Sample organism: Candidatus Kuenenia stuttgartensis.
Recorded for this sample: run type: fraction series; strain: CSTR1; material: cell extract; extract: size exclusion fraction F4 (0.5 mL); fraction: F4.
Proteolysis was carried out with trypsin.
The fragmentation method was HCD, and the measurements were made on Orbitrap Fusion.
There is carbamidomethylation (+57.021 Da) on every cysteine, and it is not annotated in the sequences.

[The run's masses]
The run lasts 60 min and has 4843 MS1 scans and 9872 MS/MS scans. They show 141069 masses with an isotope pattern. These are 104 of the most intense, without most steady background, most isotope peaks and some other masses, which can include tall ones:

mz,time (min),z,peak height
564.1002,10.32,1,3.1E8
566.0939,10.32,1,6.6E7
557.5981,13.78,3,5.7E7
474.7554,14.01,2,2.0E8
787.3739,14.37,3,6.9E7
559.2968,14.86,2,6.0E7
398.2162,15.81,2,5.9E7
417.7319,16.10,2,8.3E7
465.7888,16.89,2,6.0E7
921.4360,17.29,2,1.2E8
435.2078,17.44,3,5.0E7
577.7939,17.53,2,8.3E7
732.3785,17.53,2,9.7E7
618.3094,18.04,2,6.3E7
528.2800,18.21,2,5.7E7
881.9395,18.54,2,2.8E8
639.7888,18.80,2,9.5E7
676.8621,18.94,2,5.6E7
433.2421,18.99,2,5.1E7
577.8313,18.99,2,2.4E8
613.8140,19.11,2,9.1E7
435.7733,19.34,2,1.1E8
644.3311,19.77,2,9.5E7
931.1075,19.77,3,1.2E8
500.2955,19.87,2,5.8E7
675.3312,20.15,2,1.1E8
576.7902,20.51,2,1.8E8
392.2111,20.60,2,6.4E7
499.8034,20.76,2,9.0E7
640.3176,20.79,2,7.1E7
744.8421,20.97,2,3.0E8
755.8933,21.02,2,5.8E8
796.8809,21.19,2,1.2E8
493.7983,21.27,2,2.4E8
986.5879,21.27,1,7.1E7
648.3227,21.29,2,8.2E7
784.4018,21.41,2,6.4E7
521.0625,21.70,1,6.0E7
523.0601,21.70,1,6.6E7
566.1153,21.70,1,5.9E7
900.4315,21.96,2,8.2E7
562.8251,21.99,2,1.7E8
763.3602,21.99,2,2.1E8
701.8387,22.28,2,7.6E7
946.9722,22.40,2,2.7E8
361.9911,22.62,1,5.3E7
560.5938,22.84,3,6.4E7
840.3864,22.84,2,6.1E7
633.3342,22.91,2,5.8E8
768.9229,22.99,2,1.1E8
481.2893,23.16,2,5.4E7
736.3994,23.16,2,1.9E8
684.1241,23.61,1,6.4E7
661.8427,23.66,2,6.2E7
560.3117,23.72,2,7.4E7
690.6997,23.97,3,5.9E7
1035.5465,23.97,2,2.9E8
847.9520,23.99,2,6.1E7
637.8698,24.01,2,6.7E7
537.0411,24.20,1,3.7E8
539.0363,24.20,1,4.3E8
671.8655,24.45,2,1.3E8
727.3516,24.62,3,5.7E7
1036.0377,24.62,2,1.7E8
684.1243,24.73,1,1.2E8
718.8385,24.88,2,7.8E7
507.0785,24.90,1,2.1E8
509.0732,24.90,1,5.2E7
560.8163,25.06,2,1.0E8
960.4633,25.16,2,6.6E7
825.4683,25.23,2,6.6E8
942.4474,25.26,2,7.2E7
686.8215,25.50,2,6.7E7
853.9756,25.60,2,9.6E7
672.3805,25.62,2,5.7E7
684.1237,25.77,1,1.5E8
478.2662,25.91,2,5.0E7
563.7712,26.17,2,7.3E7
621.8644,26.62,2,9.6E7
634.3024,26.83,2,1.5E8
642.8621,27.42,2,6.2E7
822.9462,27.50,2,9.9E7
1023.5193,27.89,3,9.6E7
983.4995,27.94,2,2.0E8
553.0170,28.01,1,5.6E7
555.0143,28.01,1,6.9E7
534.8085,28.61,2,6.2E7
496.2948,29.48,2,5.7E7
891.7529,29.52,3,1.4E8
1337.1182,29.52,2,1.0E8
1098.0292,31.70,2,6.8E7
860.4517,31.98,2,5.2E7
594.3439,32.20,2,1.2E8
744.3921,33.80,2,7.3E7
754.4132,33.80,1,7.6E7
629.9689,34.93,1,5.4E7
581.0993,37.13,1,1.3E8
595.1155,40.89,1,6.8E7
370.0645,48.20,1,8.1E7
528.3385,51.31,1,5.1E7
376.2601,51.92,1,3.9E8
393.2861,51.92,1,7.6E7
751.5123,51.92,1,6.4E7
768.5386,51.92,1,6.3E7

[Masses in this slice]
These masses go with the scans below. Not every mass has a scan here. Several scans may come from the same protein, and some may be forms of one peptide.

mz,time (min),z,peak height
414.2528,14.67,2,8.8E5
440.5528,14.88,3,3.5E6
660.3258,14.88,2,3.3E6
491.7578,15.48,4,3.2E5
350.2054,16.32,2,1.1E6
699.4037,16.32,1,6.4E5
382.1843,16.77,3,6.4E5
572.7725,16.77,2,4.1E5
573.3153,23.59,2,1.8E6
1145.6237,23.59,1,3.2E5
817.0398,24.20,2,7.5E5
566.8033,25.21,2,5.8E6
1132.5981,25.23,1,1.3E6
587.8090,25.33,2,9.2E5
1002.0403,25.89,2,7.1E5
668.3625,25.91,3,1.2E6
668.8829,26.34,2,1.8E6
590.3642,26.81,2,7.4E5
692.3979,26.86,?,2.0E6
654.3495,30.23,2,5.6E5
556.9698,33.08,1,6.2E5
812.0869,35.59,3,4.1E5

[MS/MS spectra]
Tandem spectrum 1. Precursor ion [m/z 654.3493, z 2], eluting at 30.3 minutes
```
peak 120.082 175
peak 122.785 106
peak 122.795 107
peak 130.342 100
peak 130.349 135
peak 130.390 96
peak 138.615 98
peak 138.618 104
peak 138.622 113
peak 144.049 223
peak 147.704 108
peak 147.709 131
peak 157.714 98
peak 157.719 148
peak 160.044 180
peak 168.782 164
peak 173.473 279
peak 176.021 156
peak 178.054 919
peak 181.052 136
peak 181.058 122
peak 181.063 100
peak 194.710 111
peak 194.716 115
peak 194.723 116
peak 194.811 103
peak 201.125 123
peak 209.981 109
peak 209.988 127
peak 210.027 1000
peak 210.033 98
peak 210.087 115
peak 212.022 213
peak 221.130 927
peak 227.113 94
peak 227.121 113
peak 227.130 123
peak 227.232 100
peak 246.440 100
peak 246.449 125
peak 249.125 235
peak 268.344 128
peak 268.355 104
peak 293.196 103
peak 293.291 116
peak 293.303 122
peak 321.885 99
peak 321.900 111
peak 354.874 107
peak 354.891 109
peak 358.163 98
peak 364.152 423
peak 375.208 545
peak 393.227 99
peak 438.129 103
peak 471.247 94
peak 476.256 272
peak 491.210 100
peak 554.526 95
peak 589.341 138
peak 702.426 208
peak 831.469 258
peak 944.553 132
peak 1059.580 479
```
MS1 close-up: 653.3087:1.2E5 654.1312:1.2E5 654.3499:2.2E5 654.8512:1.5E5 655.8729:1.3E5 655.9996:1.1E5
Call: TFDLEIITPMK
Probability: 99%
Alternative assignments: -
Identified fragments:
```
peak 120.082 175 immonium F
peak 122.785 106 ?
peak 122.795 107 ?
peak 130.342 100 ?
peak 130.349 135 ?
peak 130.390 96 ?
peak 138.615 98 ?
peak 138.618 104 ?
peak 138.622 113 ?
peak 144.049 223 ?
peak 147.704 108 ?
peak 147.709 131 ?
peak 157.714 98 ?
peak 157.719 148 ?
peak 160.044 180 ?
peak 168.782 164 ?
peak 173.473 279 ?
peak 176.021 156 ?
peak 178.054 919 ?
peak 181.052 136 ?
peak 181.058 122 ?
peak 181.063 100 ?
peak 194.710 111 ?
peak 194.716 115 ?
peak 194.723 116 ?
peak 194.811 103 ?
peak 201.125 123 ?
peak 209.981 109 ?
peak 209.988 127 ?
peak 210.027 1000 ?
peak 210.033 98 ?
peak 210.087 115 ?
peak 212.022 213 ?
peak 221.130 927 a(2)
peak 227.113 94 ?
peak 227.121 113 ?
peak 227.130 123 ?
peak 227.232 100 ?
peak 246.440 100 ?
peak 246.449 125 ?
peak 249.125 235 b(2)
peak 268.344 128 ?
peak 268.355 104 ?
peak 293.196 103 ?
peak 293.291 116 ?
peak 293.303 122 ?
peak 321.885 99 ?
peak 321.900 111 ?
peak 354.874 107 ?
peak 354.891 109 ?
peak 358.163 98 int(DLE)
peak 364.152 423 b(3)
peak 375.208 545 y(3)
peak 393.227 99 ?
peak 438.129 103 ?
peak 471.247 94 int(DLEI)
peak 476.256 272 y(4)
peak 491.210 100 ?
peak 554.526 95 ?
peak 589.341 138 y(5)
peak 702.426 208 y(6)
peak 831.469 258 y(7)
peak 944.553 132 y(8)
peak 1059.580 479 y(9)
```

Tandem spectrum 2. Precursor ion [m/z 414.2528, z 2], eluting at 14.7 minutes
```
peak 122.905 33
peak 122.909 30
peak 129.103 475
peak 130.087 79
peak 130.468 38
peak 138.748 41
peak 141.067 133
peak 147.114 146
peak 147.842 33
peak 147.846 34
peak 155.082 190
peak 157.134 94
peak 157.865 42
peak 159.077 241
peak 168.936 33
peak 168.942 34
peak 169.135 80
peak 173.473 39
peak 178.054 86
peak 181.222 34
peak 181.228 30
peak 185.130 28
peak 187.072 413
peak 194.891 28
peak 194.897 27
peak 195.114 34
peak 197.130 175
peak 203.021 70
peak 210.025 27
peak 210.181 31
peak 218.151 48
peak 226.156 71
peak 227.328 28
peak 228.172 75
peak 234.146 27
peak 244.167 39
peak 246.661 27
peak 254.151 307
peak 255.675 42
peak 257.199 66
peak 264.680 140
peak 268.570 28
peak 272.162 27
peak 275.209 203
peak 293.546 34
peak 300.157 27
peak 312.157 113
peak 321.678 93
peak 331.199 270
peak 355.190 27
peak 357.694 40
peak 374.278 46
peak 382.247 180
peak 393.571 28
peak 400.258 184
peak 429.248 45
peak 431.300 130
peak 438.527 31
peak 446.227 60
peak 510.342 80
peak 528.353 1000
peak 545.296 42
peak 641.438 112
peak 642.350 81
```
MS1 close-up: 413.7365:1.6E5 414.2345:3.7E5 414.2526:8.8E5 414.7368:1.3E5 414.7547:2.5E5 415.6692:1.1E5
Call: GEIPGVKK
Probability: 99%
Alternative assignments: -
Identified fragments:
```
peak 122.905 33 ?
peak 122.909 30 ?
peak 129.103 475 y(1)-H2O
peak 130.087 79 y(1)-NH3
peak 130.468 38 ?
peak 138.748 41 ?
peak 141.067 133 ?
peak 147.114 146 y(1)
peak 147.842 33 ?
peak 147.846 34 ?
peak 155.082 190 ?
peak 157.134 94 ?
peak 157.865 42 ?
peak 159.077 241 a(2)
peak 168.936 33 ?
peak 168.942 34 ?
peak 169.135 80 ?
peak 173.473 39 ?
peak 178.054 86 ?
peak 181.222 34 ?
peak 181.228 30 ?
peak 185.130 28 ?
peak 187.072 413 b(2)
peak 194.891 28 ?
peak 194.897 27 ?
peak 195.114 34 ?
peak 197.130 175 ?
peak 203.021 70 ?
peak 210.025 27 ?
peak 210.181 31 ?
peak 218.151 48 ?
peak 226.156 71 ?
peak 227.328 28 ?
peak 228.172 75 ?
peak 234.146 27 ?
peak 244.167 39 ?
peak 246.661 27 ?
peak 254.151 307 int(PGV)
peak 255.675 42 ?
peak 257.199 66 y(2)-H2O
peak 264.680 140 y(5) 2+
peak 268.570 28 ?
peak 272.162 27 a(3)
peak 275.209 203 y(2)
peak 293.546 34 ?
peak 300.157 27 b(3)
peak 312.157 113 ?
peak 321.678 93 ?
peak 331.199 270 ?
peak 355.190 27 ?
peak 357.694 40 ?
peak 374.278 46 y(3)
peak 382.247 180 int(PGVK)
peak 393.571 28 ?
peak 400.258 184 ?
peak 429.248 45 ?
peak 431.300 130 y(4)
peak 438.527 31 ?
peak 446.227 60 ?
peak 510.342 80 ?
peak 528.353 1000 y(5)
peak 545.296 42 ?
peak 641.438 112 y(6)
peak 642.350 81 ?
```

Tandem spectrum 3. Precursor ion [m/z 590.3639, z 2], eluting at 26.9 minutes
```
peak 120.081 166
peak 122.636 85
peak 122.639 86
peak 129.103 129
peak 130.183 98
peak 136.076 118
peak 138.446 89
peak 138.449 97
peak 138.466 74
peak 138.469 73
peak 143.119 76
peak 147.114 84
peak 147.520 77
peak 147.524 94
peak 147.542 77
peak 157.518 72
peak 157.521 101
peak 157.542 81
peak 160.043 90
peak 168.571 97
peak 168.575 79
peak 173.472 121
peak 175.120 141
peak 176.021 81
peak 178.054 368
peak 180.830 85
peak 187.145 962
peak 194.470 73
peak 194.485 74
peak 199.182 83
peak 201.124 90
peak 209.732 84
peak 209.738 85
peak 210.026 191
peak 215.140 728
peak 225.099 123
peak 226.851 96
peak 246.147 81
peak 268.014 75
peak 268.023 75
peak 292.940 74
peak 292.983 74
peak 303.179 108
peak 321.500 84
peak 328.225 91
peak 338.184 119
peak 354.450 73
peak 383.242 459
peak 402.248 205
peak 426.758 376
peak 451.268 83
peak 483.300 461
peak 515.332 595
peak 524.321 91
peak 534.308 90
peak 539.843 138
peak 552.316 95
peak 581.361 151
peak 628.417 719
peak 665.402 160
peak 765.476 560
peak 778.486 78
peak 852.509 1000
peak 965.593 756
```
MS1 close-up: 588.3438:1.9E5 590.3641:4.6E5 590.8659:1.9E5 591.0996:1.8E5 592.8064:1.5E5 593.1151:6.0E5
Call: TLLSHLIVQR
Probability: 99%
Alternative assignments: -
Identified fragments:
```
peak 120.081 166 ?
peak 122.636 85 ?
peak 122.639 86 ?
peak 129.103 129 ?
peak 130.183 98 ?
peak 136.076 118 ?
peak 138.446 89 ?
peak 138.449 97 ?
peak 138.466 74 ?
peak 138.469 73 ?
peak 143.119 76 ?
peak 147.114 84 ?
peak 147.520 77 ?
peak 147.524 94 ?
peak 147.542 77 ?
peak 157.518 72 ?
peak 157.521 101 ?
peak 157.542 81 ?
peak 160.043 90 ?
peak 168.571 97 ?
peak 168.575 79 ?
peak 173.472 121 ?
peak 175.120 141 y(1)
peak 176.021 81 ?
peak 178.054 368 ?
peak 180.830 85 ?
peak 187.145 962 a(2)
peak 194.470 73 ?
peak 194.485 74 ?
peak 199.182 83 ?
peak 201.124 90 int(LS)
peak 209.732 84 ?
peak 209.738 85 ?
peak 210.026 191 ?
peak 215.140 728 b(2)
peak 225.099 123 int(SH)
peak 226.851 96 ?
peak 246.147 81 ?
peak 268.014 75 ?
peak 268.023 75 ?
peak 292.940 74 ?
peak 292.983 74 ?
peak 303.179 108 y(2)
peak 321.500 84 ?
peak 328.225 91 b(3)
peak 338.184 119 int(LSH)
peak 354.450 73 ?
peak 383.242 459 y(6) 2+
peak 402.248 205 y(3)
peak 426.758 376 y(7) 2+
peak 451.268 83 int(LLSH)
peak 483.300 461 y(8) 2+
peak 515.332 595 y(4)
peak 524.321 91 a(5)
peak 534.308 90 b(5)-H2O
peak 539.843 138 y(9) 2+
peak 552.316 95 b(5)
peak 581.361 151 parent-H2O 2+
peak 628.417 719 y(5)
peak 665.402 160 b(6)
peak 765.476 560 y(6)
peak 778.486 78 b(7)
peak 852.509 1000 y(7)
peak 965.593 756 y(8)
```

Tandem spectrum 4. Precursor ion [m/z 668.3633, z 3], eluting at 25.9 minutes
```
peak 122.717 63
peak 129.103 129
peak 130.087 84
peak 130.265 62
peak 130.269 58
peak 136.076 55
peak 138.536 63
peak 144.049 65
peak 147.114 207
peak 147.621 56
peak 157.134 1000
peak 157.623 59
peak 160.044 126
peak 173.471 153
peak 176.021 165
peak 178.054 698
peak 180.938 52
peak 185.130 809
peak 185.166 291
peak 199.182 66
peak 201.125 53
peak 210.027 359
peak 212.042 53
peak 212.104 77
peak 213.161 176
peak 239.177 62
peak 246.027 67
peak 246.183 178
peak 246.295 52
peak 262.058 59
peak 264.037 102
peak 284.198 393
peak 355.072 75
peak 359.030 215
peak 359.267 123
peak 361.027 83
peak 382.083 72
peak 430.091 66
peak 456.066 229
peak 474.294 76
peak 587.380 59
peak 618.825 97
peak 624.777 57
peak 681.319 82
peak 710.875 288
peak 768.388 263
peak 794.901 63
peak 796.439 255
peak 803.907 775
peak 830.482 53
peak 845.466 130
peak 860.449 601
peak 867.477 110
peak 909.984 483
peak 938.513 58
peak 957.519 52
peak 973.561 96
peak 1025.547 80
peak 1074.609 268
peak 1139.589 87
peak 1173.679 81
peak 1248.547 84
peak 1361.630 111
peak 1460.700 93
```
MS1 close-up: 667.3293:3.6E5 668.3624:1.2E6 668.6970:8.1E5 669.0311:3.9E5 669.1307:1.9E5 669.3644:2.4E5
Call: AIVLADSCVTKEEIDIVK
Probability: 99%
Alternative assignments: -
Identified fragments:
```
peak 122.717 63 ?
peak 129.103 129 y(1)-H2O
peak 130.087 84 y(1)-NH3
peak 130.265 62 ?
peak 130.269 58 ?
peak 136.076 55 ?
peak 138.536 63 ?
peak 144.049 65 ?
peak 147.114 207 y(1)
peak 147.621 56 ?
peak 157.134 1000 a(2)
peak 157.623 59 ?
peak 160.044 126 ?
peak 173.471 153 ?
peak 176.021 165 ?
peak 178.054 698 ?
peak 180.938 52 ?
peak 185.130 809 b(2)
peak 185.166 291 int(IV-CO)
peak 199.182 66 ?
peak 201.125 53 int(VT)
peak 210.027 359 ?
peak 212.042 53 ?
peak 212.104 77 ?
peak 213.161 176 int(IV)
peak 239.177 62 ?
peak 246.027 67 ?
peak 246.183 178 y(2)
peak 246.295 52 ?
peak 262.058 59 ?
peak 264.037 102 ?
peak 284.198 393 b(3)
peak 355.072 75 ?
peak 359.030 215 ?
peak 359.267 123 y(3)
peak 361.027 83 ?
peak 382.083 72 ?
peak 430.091 66 ?
peak 456.066 229 ?
peak 474.294 76 y(4)
peak 587.380 59 y(5)
peak 618.825 97 ?
peak 624.777 57 ?
peak 681.319 82 ?
peak 710.875 288 y(12) 2+
peak 768.388 263 y(13) 2+
peak 794.901 63 y(14)-H2O 2+
peak 796.439 255 ?
peak 803.907 775 y(14) 2+
peak 830.482 53 ?
peak 845.466 130 y(7)
peak 860.449 601 y(15) 2+
peak 867.477 110 ?
peak 909.984 483 y(16) 2+
peak 938.513 58 ?
peak 957.519 52 y(17)-H2O 2+
peak 973.561 96 y(8)
peak 1025.547 80 ?
peak 1074.609 268 y(9)
peak 1139.589 87 ?
peak 1173.679 81 y(10)
peak 1248.547 84 ?
peak 1361.630 111 ?
peak 1460.700 93 ?
```

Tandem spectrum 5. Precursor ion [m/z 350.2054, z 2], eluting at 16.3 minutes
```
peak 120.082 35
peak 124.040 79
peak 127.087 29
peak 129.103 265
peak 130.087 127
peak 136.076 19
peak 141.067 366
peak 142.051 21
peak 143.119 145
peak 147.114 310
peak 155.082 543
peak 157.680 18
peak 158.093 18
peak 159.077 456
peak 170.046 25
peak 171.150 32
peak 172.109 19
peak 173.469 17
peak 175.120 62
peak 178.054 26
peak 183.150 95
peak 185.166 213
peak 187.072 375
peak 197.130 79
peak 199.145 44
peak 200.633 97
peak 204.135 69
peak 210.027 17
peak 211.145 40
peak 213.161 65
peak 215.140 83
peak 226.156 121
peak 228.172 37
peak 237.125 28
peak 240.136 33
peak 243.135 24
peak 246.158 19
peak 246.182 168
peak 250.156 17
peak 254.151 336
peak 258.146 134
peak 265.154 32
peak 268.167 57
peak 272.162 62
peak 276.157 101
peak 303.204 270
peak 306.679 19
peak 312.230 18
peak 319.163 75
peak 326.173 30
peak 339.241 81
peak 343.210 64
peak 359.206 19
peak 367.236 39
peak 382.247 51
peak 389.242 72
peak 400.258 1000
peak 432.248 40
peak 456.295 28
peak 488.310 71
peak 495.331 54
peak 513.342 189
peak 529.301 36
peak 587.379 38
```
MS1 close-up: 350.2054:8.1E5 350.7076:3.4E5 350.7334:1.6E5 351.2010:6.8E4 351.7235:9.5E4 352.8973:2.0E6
Against scan 2, this peptide measures about 128.09 Da lighter. The peaks in common include scan 2's b(2) and y(1). Shifted by that mass, divided by the ion's charge: scan 2's y(3) to 246.182 (y(2) here), y(4) to 303.204 (y(3) here), y(5) to 400.258 (y(4) here), y(5) 2+ to 200.633 (y(4) 2+ here), y(6) to 513.342 (y(5) here).
Call: GEIPGVK
Probability: 85%
Alternative assignments: -
Identified fragments:
```
peak 120.082 35 ?
peak 124.040 79 ?
peak 127.087 29 int(PG-CO)
peak 129.103 265 y(1)-H2O
peak 130.087 127 y(1)-NH3
peak 136.076 19 ?
peak 141.067 366 ?
peak 142.051 21 ?
peak 143.119 145 ?
peak 147.114 310 y(1)
peak 155.082 543 int(PG)
peak 157.680 18 ?
peak 158.093 18 ?
peak 159.077 456 a(2)
peak 170.046 25 ?
peak 171.150 32 ?
peak 172.109 19 ?
peak 173.469 17 ?
peak 175.120 62 ?
peak 178.054 26 ?
peak 183.150 95 int(IP-CO)
peak 185.166 213 ?
peak 187.072 375 b(2)
peak 197.130 79 ?
peak 199.145 44 ?
peak 200.633 97 y(4) 2+
peak 204.135 69 ?
peak 210.027 17 ?
peak 211.145 40 int(IP)
peak 213.161 65 ?
peak 215.140 83 int(EI-CO)
peak 226.156 121 ?
peak 228.172 37 y(2)-H2O
peak 237.125 28 ?
peak 240.136 33 ?
peak 243.135 24 int(EI)
peak 246.158 19 ?
peak 246.182 168 y(2)
peak 250.156 17 ?
peak 254.151 336 int(PGV)
peak 258.146 134 ?
peak 265.154 32 ?
peak 268.167 57 int(IPG)
peak 272.162 62 a(3)
peak 276.157 101 ?
peak 303.204 270 y(3)
peak 306.679 19 ?
peak 312.230 18 ?
peak 319.163 75 ?
peak 326.173 30 ?
peak 339.241 81 ?
peak 343.210 64 ?
peak 359.206 19 ?
peak 367.236 39 int(IPGV)
peak 382.247 51 y(4)-H2O
peak 389.242 72 ?
peak 400.258 1000 y(4)
peak 432.248 40 ?
peak 456.295 28 ?
peak 488.310 71 ?
peak 495.331 54 ?
peak 513.342 189 y(5)
peak 529.301 36 ?
peak 587.379 38 ?
```

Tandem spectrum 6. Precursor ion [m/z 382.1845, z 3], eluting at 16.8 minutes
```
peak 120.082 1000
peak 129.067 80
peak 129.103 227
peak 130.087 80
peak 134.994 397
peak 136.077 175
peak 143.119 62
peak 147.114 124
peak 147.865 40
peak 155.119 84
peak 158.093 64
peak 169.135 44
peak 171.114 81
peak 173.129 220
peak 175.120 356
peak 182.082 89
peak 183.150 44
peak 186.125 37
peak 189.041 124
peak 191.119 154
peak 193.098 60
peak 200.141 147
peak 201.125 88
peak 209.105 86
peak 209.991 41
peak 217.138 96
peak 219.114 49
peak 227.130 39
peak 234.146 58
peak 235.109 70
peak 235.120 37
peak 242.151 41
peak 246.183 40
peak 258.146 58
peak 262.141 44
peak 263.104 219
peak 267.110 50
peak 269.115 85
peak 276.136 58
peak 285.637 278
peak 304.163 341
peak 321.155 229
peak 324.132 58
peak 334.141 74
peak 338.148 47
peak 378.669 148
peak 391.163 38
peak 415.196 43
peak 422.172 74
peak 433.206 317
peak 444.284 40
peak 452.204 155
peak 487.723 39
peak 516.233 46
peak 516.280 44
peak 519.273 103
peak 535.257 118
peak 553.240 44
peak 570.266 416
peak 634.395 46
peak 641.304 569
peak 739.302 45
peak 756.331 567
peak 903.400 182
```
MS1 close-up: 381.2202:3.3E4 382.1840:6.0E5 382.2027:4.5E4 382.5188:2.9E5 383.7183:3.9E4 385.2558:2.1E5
Call: IGAFDAHEER
Probability: 99%
Alternative assignments: -
Identified fragments:
```
peak 120.082 1000 immonium F
peak 129.067 80 int(GA)
peak 129.103 227 ?
peak 130.087 80 ?
peak 134.994 397 ?
peak 136.077 175 ?
peak 143.119 62 a(2)
peak 147.114 124 ?
peak 147.865 40 ?
peak 155.119 84 ?
peak 158.093 64 y(1)-NH3
peak 169.135 44 ?
peak 171.114 81 b(2)
peak 173.129 220 ?
peak 175.120 356 y(1)
peak 182.082 89 ?
peak 183.150 44 ?
peak 186.125 37 ?
peak 189.041 124 ?
peak 191.119 154 int(AF-CO)
peak 193.098 60 ?
peak 200.141 147 ?
peak 201.125 88 ?
peak 209.105 86 int(AH)
peak 209.991 41 ?
peak 217.138 96 ?
peak 219.114 49 int(AF)
peak 227.130 39 ?
peak 234.146 58 ?
peak 235.109 70 int(FD-CO)
peak 235.120 37 ?
peak 242.151 41 b(3)
peak 246.183 40 ?
peak 258.146 58 ?
peak 262.141 44 ?
peak 263.104 219 int(FD)
peak 267.110 50 int(HE)
peak 269.115 85 ?
peak 276.136 58 int(GAF)
peak 285.637 278 y(4) 2+
peak 304.163 341 y(2)
peak 321.155 229 y(5) 2+
peak 324.132 58 int(DAH)
peak 334.141 74 int(AFD)
peak 338.148 47 int(AHE)
peak 378.669 148 y(6) 2+
peak 391.163 38 int(GAFD)
peak 415.196 43 y(3)-H2O
peak 422.172 74 ?
peak 433.206 317 y(3)
peak 444.284 40 ?
peak 452.204 155 y(7) 2+
peak 487.723 39 y(8) 2+
peak 516.233 46 y(9) 2+
peak 516.280 44 ?
peak 519.273 103 ?
peak 535.257 118 ?
peak 553.240 44 y(4)-NH3
peak 570.266 416 y(4)
peak 634.395 46 ?
peak 641.304 569 y(5)
peak 739.302 45 y(6)-NH3
peak 756.331 567 y(6)
peak 903.400 182 y(7)
```

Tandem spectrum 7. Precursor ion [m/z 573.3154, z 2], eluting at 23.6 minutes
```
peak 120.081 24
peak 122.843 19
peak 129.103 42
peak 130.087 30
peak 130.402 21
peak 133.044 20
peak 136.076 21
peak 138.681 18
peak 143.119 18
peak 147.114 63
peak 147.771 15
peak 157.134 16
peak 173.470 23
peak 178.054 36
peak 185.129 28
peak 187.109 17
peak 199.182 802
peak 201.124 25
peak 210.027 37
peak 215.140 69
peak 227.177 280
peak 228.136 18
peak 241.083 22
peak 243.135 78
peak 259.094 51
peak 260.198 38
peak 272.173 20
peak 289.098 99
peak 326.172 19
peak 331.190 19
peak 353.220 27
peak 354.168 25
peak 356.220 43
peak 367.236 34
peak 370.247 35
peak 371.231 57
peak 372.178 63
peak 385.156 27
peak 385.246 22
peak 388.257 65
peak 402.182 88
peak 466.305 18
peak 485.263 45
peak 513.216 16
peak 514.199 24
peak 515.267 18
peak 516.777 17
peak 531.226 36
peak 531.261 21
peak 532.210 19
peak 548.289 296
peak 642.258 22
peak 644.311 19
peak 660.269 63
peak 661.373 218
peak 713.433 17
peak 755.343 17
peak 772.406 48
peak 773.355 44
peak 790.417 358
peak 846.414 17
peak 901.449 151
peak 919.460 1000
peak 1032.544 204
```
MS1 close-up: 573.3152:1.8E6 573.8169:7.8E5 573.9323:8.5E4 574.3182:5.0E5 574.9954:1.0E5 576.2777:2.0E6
Call: LLEEICQIK
Probability: 99%
Alternative assignments: -
Identified fragments:
```
peak 120.081 24 ?
peak 122.843 19 ?
peak 129.103 42 y(1)-H2O
peak 130.087 30 y(1)-NH3
peak 130.402 21 ?
peak 133.044 20 immonium C(cam)
peak 136.076 21 ?
peak 138.681 18 ?
peak 143.119 18 ?
peak 147.114 63 y(1)
peak 147.771 15 ?
peak 157.134 16 ?
peak 173.470 23 ?
peak 178.054 36 ?
peak 185.129 28 ?
peak 187.109 17 ?
peak 199.182 802 a(2)
peak 201.124 25 ?
peak 210.027 37 ?
peak 215.140 69 int(LE-CO)
peak 227.177 280 b(2)
peak 228.136 18 ?
peak 241.083 22 int(EE-H2O)
peak 243.135 78 int(LE)
peak 259.094 51 int(EE)
peak 260.198 38 y(2)
peak 272.173 20 ?
peak 289.098 99 int(CQ)
peak 326.172 19 ?
peak 331.190 19 y(5) 2+
peak 353.220 27 ?
peak 354.168 25 int(LEE-H2O)
peak 356.220 43 b(3)
peak 367.236 34 ?
peak 370.247 35 y(3)-H2O
peak 371.231 57 y(3)-NH3
peak 372.178 63 int(LEE)
peak 385.156 27 ?
peak 385.246 22 ?
peak 388.257 65 y(3)
peak 402.182 88 int(ICQ)
peak 466.305 18 ?
peak 485.263 45 b(4)
peak 513.216 16 ?
peak 514.199 24 ?
peak 515.267 18 int(ICQI)
peak 516.777 17 y(8) 2+
peak 531.226 36 int(EICQ)
peak 531.261 21 y(4)-NH3
peak 532.210 19 int(EEIC)
peak 548.289 296 y(4)
peak 642.258 22 ?
peak 644.311 19 ?
peak 660.269 63 ?
peak 661.373 218 y(5)
peak 713.433 17 ?
peak 755.343 17 ?
peak 772.406 48 y(6)-H2O
peak 773.355 44 ?
peak 790.417 358 y(6)
peak 846.414 17 ?
peak 901.449 151 y(7)-H2O
peak 919.460 1000 y(7)
peak 1032.544 204 y(8)
```

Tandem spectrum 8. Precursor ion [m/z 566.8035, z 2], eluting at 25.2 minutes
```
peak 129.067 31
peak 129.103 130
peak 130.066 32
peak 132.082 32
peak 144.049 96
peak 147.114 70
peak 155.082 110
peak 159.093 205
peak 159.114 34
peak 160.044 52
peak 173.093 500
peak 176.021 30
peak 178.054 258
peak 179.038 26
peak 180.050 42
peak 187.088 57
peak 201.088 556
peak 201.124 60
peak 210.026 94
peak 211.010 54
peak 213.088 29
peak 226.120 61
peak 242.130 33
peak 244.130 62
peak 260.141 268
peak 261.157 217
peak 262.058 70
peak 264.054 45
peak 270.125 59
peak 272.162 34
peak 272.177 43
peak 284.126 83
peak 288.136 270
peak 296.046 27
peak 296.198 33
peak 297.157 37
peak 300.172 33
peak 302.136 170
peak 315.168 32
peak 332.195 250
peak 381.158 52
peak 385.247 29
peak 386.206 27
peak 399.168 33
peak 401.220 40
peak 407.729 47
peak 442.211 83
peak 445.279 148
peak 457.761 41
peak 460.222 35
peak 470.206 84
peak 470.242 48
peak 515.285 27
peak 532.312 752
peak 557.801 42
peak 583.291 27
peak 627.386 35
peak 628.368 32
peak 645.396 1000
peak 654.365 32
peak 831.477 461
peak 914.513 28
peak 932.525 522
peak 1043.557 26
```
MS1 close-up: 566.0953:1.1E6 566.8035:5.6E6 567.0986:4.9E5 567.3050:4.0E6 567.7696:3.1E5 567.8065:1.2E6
Call: AETWLSLANK
Probability: 99%
Alternative assignments: -
Identified fragments:
```
peak 129.067 31 ?
peak 129.103 130 y(1)-H2O
peak 130.066 32 ?
peak 132.082 32 ?
peak 144.049 96 ?
peak 147.114 70 y(1)
peak 155.082 110 ?
peak 159.093 205 immonium W
peak 159.114 34 ?
peak 160.044 52 ?
peak 173.093 500 a(2)
peak 176.021 30 ?
peak 178.054 258 ?
peak 179.038 26 ?
peak 180.050 42 ?
peak 187.088 57 ?
peak 201.088 556 b(2)
peak 201.124 60 int(LS)
peak 210.026 94 ?
peak 211.010 54 ?
peak 213.088 29 ?
peak 226.120 61 ?
peak 242.130 33 ?
peak 244.130 62 y(2)-NH3
peak 260.141 268 int(TW-CO)
peak 261.157 217 y(2)
peak 262.058 70 ?
peak 264.054 45 ?
peak 270.125 59 int(TW-H2O)
peak 272.162 34 int(SLA)
peak 272.177 43 int(WL-CO)
peak 284.126 83 b(3)-H2O
peak 288.136 270 int(TW)
peak 296.046 27 ?
peak 296.198 33 ?
peak 297.157 37 ?
peak 300.172 33 int(WL)
peak 302.136 170 b(3)
peak 315.168 32 y(3)-NH3
peak 332.195 250 y(3)
peak 381.158 52 ?
peak 385.247 29 int(LSLA)
peak 386.206 27 int(SLAN)
peak 399.168 33 ?
peak 401.220 40 int(TWL)
peak 407.729 47 y(7)-NH3 2+
peak 442.211 83 ?
peak 445.279 148 y(4)
peak 457.761 41 y(8)-H2O 2+
peak 460.222 35 ?
peak 470.206 84 b(4)-H2O
peak 470.242 48 ?
peak 515.285 27 y(5)-NH3
peak 532.312 752 y(5)
peak 557.801 42 parent-H2O 2+
peak 583.291 27 b(5)-H2O
peak 627.386 35 y(6)-H2O
peak 628.368 32 y(6)-NH3
peak 645.396 1000 y(6)
peak 654.365 32 ?
peak 831.477 461 y(7)
peak 914.513 28 y(8)-H2O
peak 932.525 522 y(8)
peak 1043.557 26 y(9)-H2O
```

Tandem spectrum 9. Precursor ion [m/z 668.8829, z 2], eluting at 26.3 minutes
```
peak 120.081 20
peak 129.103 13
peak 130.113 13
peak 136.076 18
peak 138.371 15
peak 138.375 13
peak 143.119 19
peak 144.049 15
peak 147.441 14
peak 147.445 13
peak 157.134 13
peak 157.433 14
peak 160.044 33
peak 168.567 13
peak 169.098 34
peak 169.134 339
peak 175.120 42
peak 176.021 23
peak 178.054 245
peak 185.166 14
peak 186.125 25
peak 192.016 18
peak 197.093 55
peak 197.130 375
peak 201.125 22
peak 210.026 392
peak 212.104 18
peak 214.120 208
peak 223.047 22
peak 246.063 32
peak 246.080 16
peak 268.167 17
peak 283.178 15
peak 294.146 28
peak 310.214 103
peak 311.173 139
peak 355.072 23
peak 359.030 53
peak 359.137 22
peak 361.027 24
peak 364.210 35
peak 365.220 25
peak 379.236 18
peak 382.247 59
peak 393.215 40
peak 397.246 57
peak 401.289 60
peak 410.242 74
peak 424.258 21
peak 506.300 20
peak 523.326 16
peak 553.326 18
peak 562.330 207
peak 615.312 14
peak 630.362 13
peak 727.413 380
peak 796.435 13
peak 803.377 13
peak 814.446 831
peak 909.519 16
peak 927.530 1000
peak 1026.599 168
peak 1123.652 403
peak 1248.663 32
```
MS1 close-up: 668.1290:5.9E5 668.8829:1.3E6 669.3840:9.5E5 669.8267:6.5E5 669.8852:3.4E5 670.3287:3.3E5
Call: VNPVISPNDILR
Probability: 99%
Alternative assignments: -
Identified fragments:
```
peak 120.081 20 ?
peak 129.103 13 ?
peak 130.113 13 ?
peak 136.076 18 ?
peak 138.371 15 ?
peak 138.375 13 ?
peak 143.119 19 ?
peak 144.049 15 ?
peak 147.441 14 ?
peak 147.445 13 ?
peak 157.134 13 ?
peak 157.433 14 ?
peak 160.044 33 ?
peak 168.567 13 ?
peak 169.098 34 ?
peak 169.134 339 int(PV-CO)
peak 175.120 42 y(1)
peak 176.021 23 ?
peak 178.054 245 ?
peak 185.166 14 ?
peak 186.125 25 a(2)
peak 192.016 18 ?
peak 197.093 55 b(2)-NH3
peak 197.130 375 int(PV)
peak 201.125 22 int(IS)
peak 210.026 392 ?
peak 212.104 18 int(NP)
peak 214.120 208 b(2)
peak 223.047 22 ?
peak 246.063 32 ?
peak 246.080 16 ?
peak 268.167 17 ?
peak 283.178 15 a(3)
peak 294.146 28 b(3)-NH3
peak 310.214 103 int(PVI)
peak 311.173 139 b(3)
peak 355.072 23 ?
peak 359.030 53 ?
peak 359.137 22 ?
peak 361.027 24 ?
peak 364.210 35 y(6) 2+
peak 365.220 25 ?
peak 379.236 18 ?
peak 382.247 59 a(4)
peak 393.215 40 b(4)-NH3
peak 397.246 57 int(PVIS)
peak 401.289 60 y(3)
peak 410.242 74 b(4)
peak 424.258 21 int(NPVI)
peak 506.300 20 b(5)-NH3
peak 523.326 16 b(5)
peak 553.326 18 y(10)-H2O 2+
peak 562.330 207 y(10) 2+
peak 615.312 14 ?
peak 630.362 13 y(5)
peak 727.413 380 y(6)
peak 796.435 13 y(7)-H2O
peak 803.377 13 ?
peak 814.446 831 y(7)
peak 909.519 16 y(8)-H2O
peak 927.530 1000 y(8)
peak 1026.599 168 y(9)
peak 1123.652 403 y(10)
peak 1248.663 32 ?
```

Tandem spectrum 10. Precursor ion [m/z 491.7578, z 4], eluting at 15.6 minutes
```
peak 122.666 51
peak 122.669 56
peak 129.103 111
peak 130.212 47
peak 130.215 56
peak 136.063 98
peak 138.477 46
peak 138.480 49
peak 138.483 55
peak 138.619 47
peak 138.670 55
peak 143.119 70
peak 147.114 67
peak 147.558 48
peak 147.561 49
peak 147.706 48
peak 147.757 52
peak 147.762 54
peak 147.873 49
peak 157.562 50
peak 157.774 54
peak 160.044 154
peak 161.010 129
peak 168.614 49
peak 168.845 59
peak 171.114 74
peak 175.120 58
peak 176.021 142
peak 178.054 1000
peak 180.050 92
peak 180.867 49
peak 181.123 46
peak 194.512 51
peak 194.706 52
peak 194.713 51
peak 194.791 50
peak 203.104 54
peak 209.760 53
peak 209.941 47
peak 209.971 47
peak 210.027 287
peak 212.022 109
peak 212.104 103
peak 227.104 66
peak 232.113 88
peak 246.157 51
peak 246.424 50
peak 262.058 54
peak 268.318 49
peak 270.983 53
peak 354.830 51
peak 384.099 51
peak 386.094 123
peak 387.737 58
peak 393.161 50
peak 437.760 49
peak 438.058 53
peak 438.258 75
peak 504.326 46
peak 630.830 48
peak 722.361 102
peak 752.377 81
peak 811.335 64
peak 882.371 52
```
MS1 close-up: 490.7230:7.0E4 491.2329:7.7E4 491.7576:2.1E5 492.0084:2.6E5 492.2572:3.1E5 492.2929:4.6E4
Call: no peptide assigned

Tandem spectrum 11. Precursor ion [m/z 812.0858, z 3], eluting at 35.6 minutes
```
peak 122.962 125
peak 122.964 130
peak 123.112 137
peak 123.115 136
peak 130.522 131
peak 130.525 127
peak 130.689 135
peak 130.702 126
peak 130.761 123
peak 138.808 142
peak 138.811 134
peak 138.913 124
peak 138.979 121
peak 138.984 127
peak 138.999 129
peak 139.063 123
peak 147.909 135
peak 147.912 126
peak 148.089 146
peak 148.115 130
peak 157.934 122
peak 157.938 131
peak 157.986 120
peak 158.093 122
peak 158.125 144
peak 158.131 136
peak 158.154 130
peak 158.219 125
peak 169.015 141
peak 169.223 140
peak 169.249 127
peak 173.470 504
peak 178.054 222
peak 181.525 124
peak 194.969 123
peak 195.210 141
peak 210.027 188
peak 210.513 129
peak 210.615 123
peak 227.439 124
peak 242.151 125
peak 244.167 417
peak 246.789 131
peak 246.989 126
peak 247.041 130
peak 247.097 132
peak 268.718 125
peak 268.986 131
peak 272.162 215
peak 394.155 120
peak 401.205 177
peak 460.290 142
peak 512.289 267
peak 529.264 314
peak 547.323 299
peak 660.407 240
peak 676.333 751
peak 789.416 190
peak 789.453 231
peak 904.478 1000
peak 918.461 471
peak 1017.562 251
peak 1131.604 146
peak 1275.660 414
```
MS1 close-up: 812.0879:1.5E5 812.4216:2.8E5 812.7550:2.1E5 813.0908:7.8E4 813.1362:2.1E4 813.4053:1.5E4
Call: unassigned

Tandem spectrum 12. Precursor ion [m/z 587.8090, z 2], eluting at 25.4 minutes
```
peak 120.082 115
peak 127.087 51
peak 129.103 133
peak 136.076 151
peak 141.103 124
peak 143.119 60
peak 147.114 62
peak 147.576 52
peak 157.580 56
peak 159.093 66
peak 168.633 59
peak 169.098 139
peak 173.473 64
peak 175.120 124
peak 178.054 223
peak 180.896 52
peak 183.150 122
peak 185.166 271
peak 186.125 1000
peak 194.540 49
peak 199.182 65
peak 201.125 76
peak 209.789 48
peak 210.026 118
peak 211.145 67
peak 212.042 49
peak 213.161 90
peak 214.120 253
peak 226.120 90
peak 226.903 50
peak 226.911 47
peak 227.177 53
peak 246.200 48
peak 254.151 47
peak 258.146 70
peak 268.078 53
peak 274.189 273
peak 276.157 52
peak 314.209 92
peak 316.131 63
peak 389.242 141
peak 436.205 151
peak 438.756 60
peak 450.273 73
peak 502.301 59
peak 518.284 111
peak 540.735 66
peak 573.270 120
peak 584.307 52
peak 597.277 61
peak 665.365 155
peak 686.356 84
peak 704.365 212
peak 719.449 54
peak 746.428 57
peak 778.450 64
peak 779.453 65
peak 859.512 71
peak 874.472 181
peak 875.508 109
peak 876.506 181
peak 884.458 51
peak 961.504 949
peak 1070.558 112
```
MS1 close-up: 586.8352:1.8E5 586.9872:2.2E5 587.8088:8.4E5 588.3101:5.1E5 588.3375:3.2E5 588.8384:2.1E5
Call: NVSGIWELEK
Probability: 99%
Alternative assignments: -
Identified fragments:
```
peak 120.082 115 ?
peak 127.087 51 ?
peak 129.103 133 y(1)-H2O
peak 136.076 151 ?
peak 141.103 124 ?
peak 143.119 60 ?
peak 147.114 62 y(1)
peak 147.576 52 ?
peak 157.580 56 ?
peak 159.093 66 immonium W
peak 168.633 59 ?
peak 169.098 139 ?
peak 173.473 64 ?
peak 175.120 124 ?
peak 178.054 223 ?
peak 180.896 52 ?
peak 183.150 122 ?
peak 185.166 271 ?
peak 186.125 1000 a(2)
peak 194.540 49 ?
peak 199.182 65 ?
peak 201.125 76 ?
peak 209.789 48 ?
peak 210.026 118 ?
peak 211.145 67 ?
peak 212.042 49 ?
peak 213.161 90 ?
peak 214.120 253 b(2)
peak 226.120 90 ?
peak 226.903 50 ?
peak 226.911 47 ?
peak 227.177 53 ?
peak 246.200 48 ?
peak 254.151 47 ?
peak 258.146 70 y(2)-H2O
peak 268.078 53 ?
peak 274.189 273 ?
peak 276.157 52 y(2)
peak 314.209 92 ?
peak 316.131 63 int(WE)
peak 389.242 141 y(3)
peak 436.205 151 ?
peak 438.756 60 ?
peak 450.273 73 ?
peak 502.301 59 ?
peak 518.284 111 y(4)
peak 540.735 66 ?
peak 573.270 120 ?
peak 584.307 52 ?
peak 597.277 61 ?
peak 665.365 155 ?
peak 686.356 84 y(5)-H2O
peak 704.365 212 y(5)
peak 719.449 54 ?
peak 746.428 57 ?
peak 778.450 64 ?
peak 779.453 65 ?
peak 859.512 71 ?
peak 874.472 181 y(7)
peak 875.508 109 ?
peak 876.506 181 ?
peak 884.458 51 ?
peak 961.504 949 y(8)
peak 1070.558 112 ?
```

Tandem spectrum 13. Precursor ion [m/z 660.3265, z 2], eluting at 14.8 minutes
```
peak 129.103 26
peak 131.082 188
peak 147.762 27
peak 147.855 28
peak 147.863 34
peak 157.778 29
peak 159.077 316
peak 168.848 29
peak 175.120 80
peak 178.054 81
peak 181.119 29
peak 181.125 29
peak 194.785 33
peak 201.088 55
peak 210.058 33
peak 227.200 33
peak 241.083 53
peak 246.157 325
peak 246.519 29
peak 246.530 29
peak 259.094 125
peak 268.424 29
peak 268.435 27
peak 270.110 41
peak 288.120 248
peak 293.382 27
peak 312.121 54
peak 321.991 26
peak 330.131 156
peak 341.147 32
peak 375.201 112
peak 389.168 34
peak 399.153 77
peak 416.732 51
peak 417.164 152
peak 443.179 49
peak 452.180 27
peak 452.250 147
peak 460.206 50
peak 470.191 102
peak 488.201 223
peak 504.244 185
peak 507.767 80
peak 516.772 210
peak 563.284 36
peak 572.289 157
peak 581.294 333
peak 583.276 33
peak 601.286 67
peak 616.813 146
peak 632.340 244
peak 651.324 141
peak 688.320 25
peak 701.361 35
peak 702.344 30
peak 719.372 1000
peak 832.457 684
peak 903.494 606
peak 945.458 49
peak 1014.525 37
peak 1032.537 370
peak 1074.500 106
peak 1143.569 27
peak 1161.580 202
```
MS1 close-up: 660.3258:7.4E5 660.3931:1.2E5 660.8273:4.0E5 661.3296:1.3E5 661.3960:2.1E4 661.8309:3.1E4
Call: SAEEALSKEEAR
Probability: 99%
Alternative assignments: -
Identified fragments:
```
peak 129.103 26 ?
peak 131.082 188 a(2)
peak 147.762 27 ?
peak 147.855 28 ?
peak 147.863 34 ?
peak 157.778 29 ?
peak 159.077 316 b(2)
peak 168.848 29 ?
peak 175.120 80 y(1)
peak 178.054 81 ?
peak 181.119 29 ?
peak 181.125 29 ?
peak 194.785 33 ?
peak 201.088 55 int(AE)
peak 210.058 33 ?
peak 227.200 33 ?
peak 241.083 53 int(EE-H2O)
peak 246.157 325 y(2)
peak 246.519 29 ?
peak 246.530 29 ?
peak 259.094 125 int(EE)
peak 268.424 29 ?
peak 268.435 27 ?
peak 270.110 41 b(3)-H2O
peak 288.120 248 b(3)
peak 293.382 27 ?
peak 312.121 54 int(AEE-H2O)
peak 321.991 26 ?
peak 330.131 156 int(AEE)
peak 341.147 32 ?
peak 375.201 112 y(3)
peak 389.168 34 a(4)
peak 399.153 77 b(4)-H2O
peak 416.732 51 y(7) 2+
peak 417.164 152 b(4)
peak 443.179 49 ?
peak 452.180 27 ?
peak 452.250 147 y(8) 2+
peak 460.206 50 a(5)
peak 470.191 102 b(5)-H2O
peak 488.201 223 b(5)
peak 504.244 185 y(4)
peak 507.767 80 y(9)-H2O 2+
peak 516.772 210 y(9) 2+
peak 563.284 36 ?
peak 572.289 157 y(10)-H2O 2+
peak 581.294 333 y(10) 2+
peak 583.276 33 b(6)-H2O
peak 601.286 67 b(6)
peak 616.813 146 y(11) 2+
peak 632.340 244 y(5)
peak 651.324 141 parent-H2O 2+
peak 688.320 25 b(7)
peak 701.361 35 y(6)-H2O
peak 702.344 30 y(6)-NH3
peak 719.372 1000 y(6)
peak 832.457 684 y(7)
peak 903.494 606 y(8)
peak 945.458 49 b(9)
peak 1014.525 37 y(9)-H2O
peak 1032.537 370 y(9)
peak 1074.500 106 b(10)
peak 1143.569 27 y(10)-H2O
peak 1161.580 202 y(10)
```

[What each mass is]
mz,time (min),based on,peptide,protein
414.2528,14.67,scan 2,GEIPGVKK,rpsN
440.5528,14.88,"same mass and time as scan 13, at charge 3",SAEEALSKEEAR,atpC
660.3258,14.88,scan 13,SAEEALSKEEAR,atpC
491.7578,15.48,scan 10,no label,-
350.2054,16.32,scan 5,GEIPGVK,rpsN
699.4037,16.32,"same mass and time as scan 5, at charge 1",GEIPGVK,rpsN
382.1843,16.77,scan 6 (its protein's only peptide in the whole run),IGAFDAHEER,RPS16 (rests on one peptide)
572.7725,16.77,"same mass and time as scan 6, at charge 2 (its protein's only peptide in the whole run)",IGAFDAHEER,RPS16 (rests on one peptide)
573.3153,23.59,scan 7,LLEEICQIK,cooC
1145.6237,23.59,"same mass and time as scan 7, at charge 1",LLEEICQIK,cooC
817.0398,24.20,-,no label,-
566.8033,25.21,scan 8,AETWLSLANK,atpC
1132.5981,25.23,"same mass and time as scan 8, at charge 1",AETWLSLANK,atpC
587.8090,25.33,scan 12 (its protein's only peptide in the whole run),NVSGIWELEK,oleB (rests on one peptide)
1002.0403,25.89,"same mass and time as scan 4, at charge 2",AIVLADSCVTKEEIDIVK,atpC
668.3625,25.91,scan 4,AIVLADSCVTKEEIDIVK,atpC
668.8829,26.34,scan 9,VNPVISPNDILR,MoxR-like ATPase in aerotolerance operon (Q1Q2G9)
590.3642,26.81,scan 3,TLLSHLIVQR,cooC
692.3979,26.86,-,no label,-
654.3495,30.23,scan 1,TFDLEIITPMK,atpC
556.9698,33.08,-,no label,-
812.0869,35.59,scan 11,no label,-

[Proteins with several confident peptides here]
- Scans 1, 4, 8 and 13: 4 peptides of ATP synthase epsilon chain (atpC, Q1Q3G9, Kuenenia stuttgartiensis). These scans cover residues 4-14, 77-94, 101-112 and 125-134 of its 134 residues.
- Scans 2 and 5: 2 peptides of Small ribosomal subunit protein uS14 (rpsN, Q1Q144, Kuenenia stuttgartiensis). These scans cover residues 51-58 of its 61 residues.
- Scans 3 and 7: 2 peptides of Carbon monoxide dehydrogenase accessory protein CooC (cooC, A0A2C9CE12, Kuenenia stuttgartiensis). These scans cover residues 123-132 and 239-247 of its 257 residues.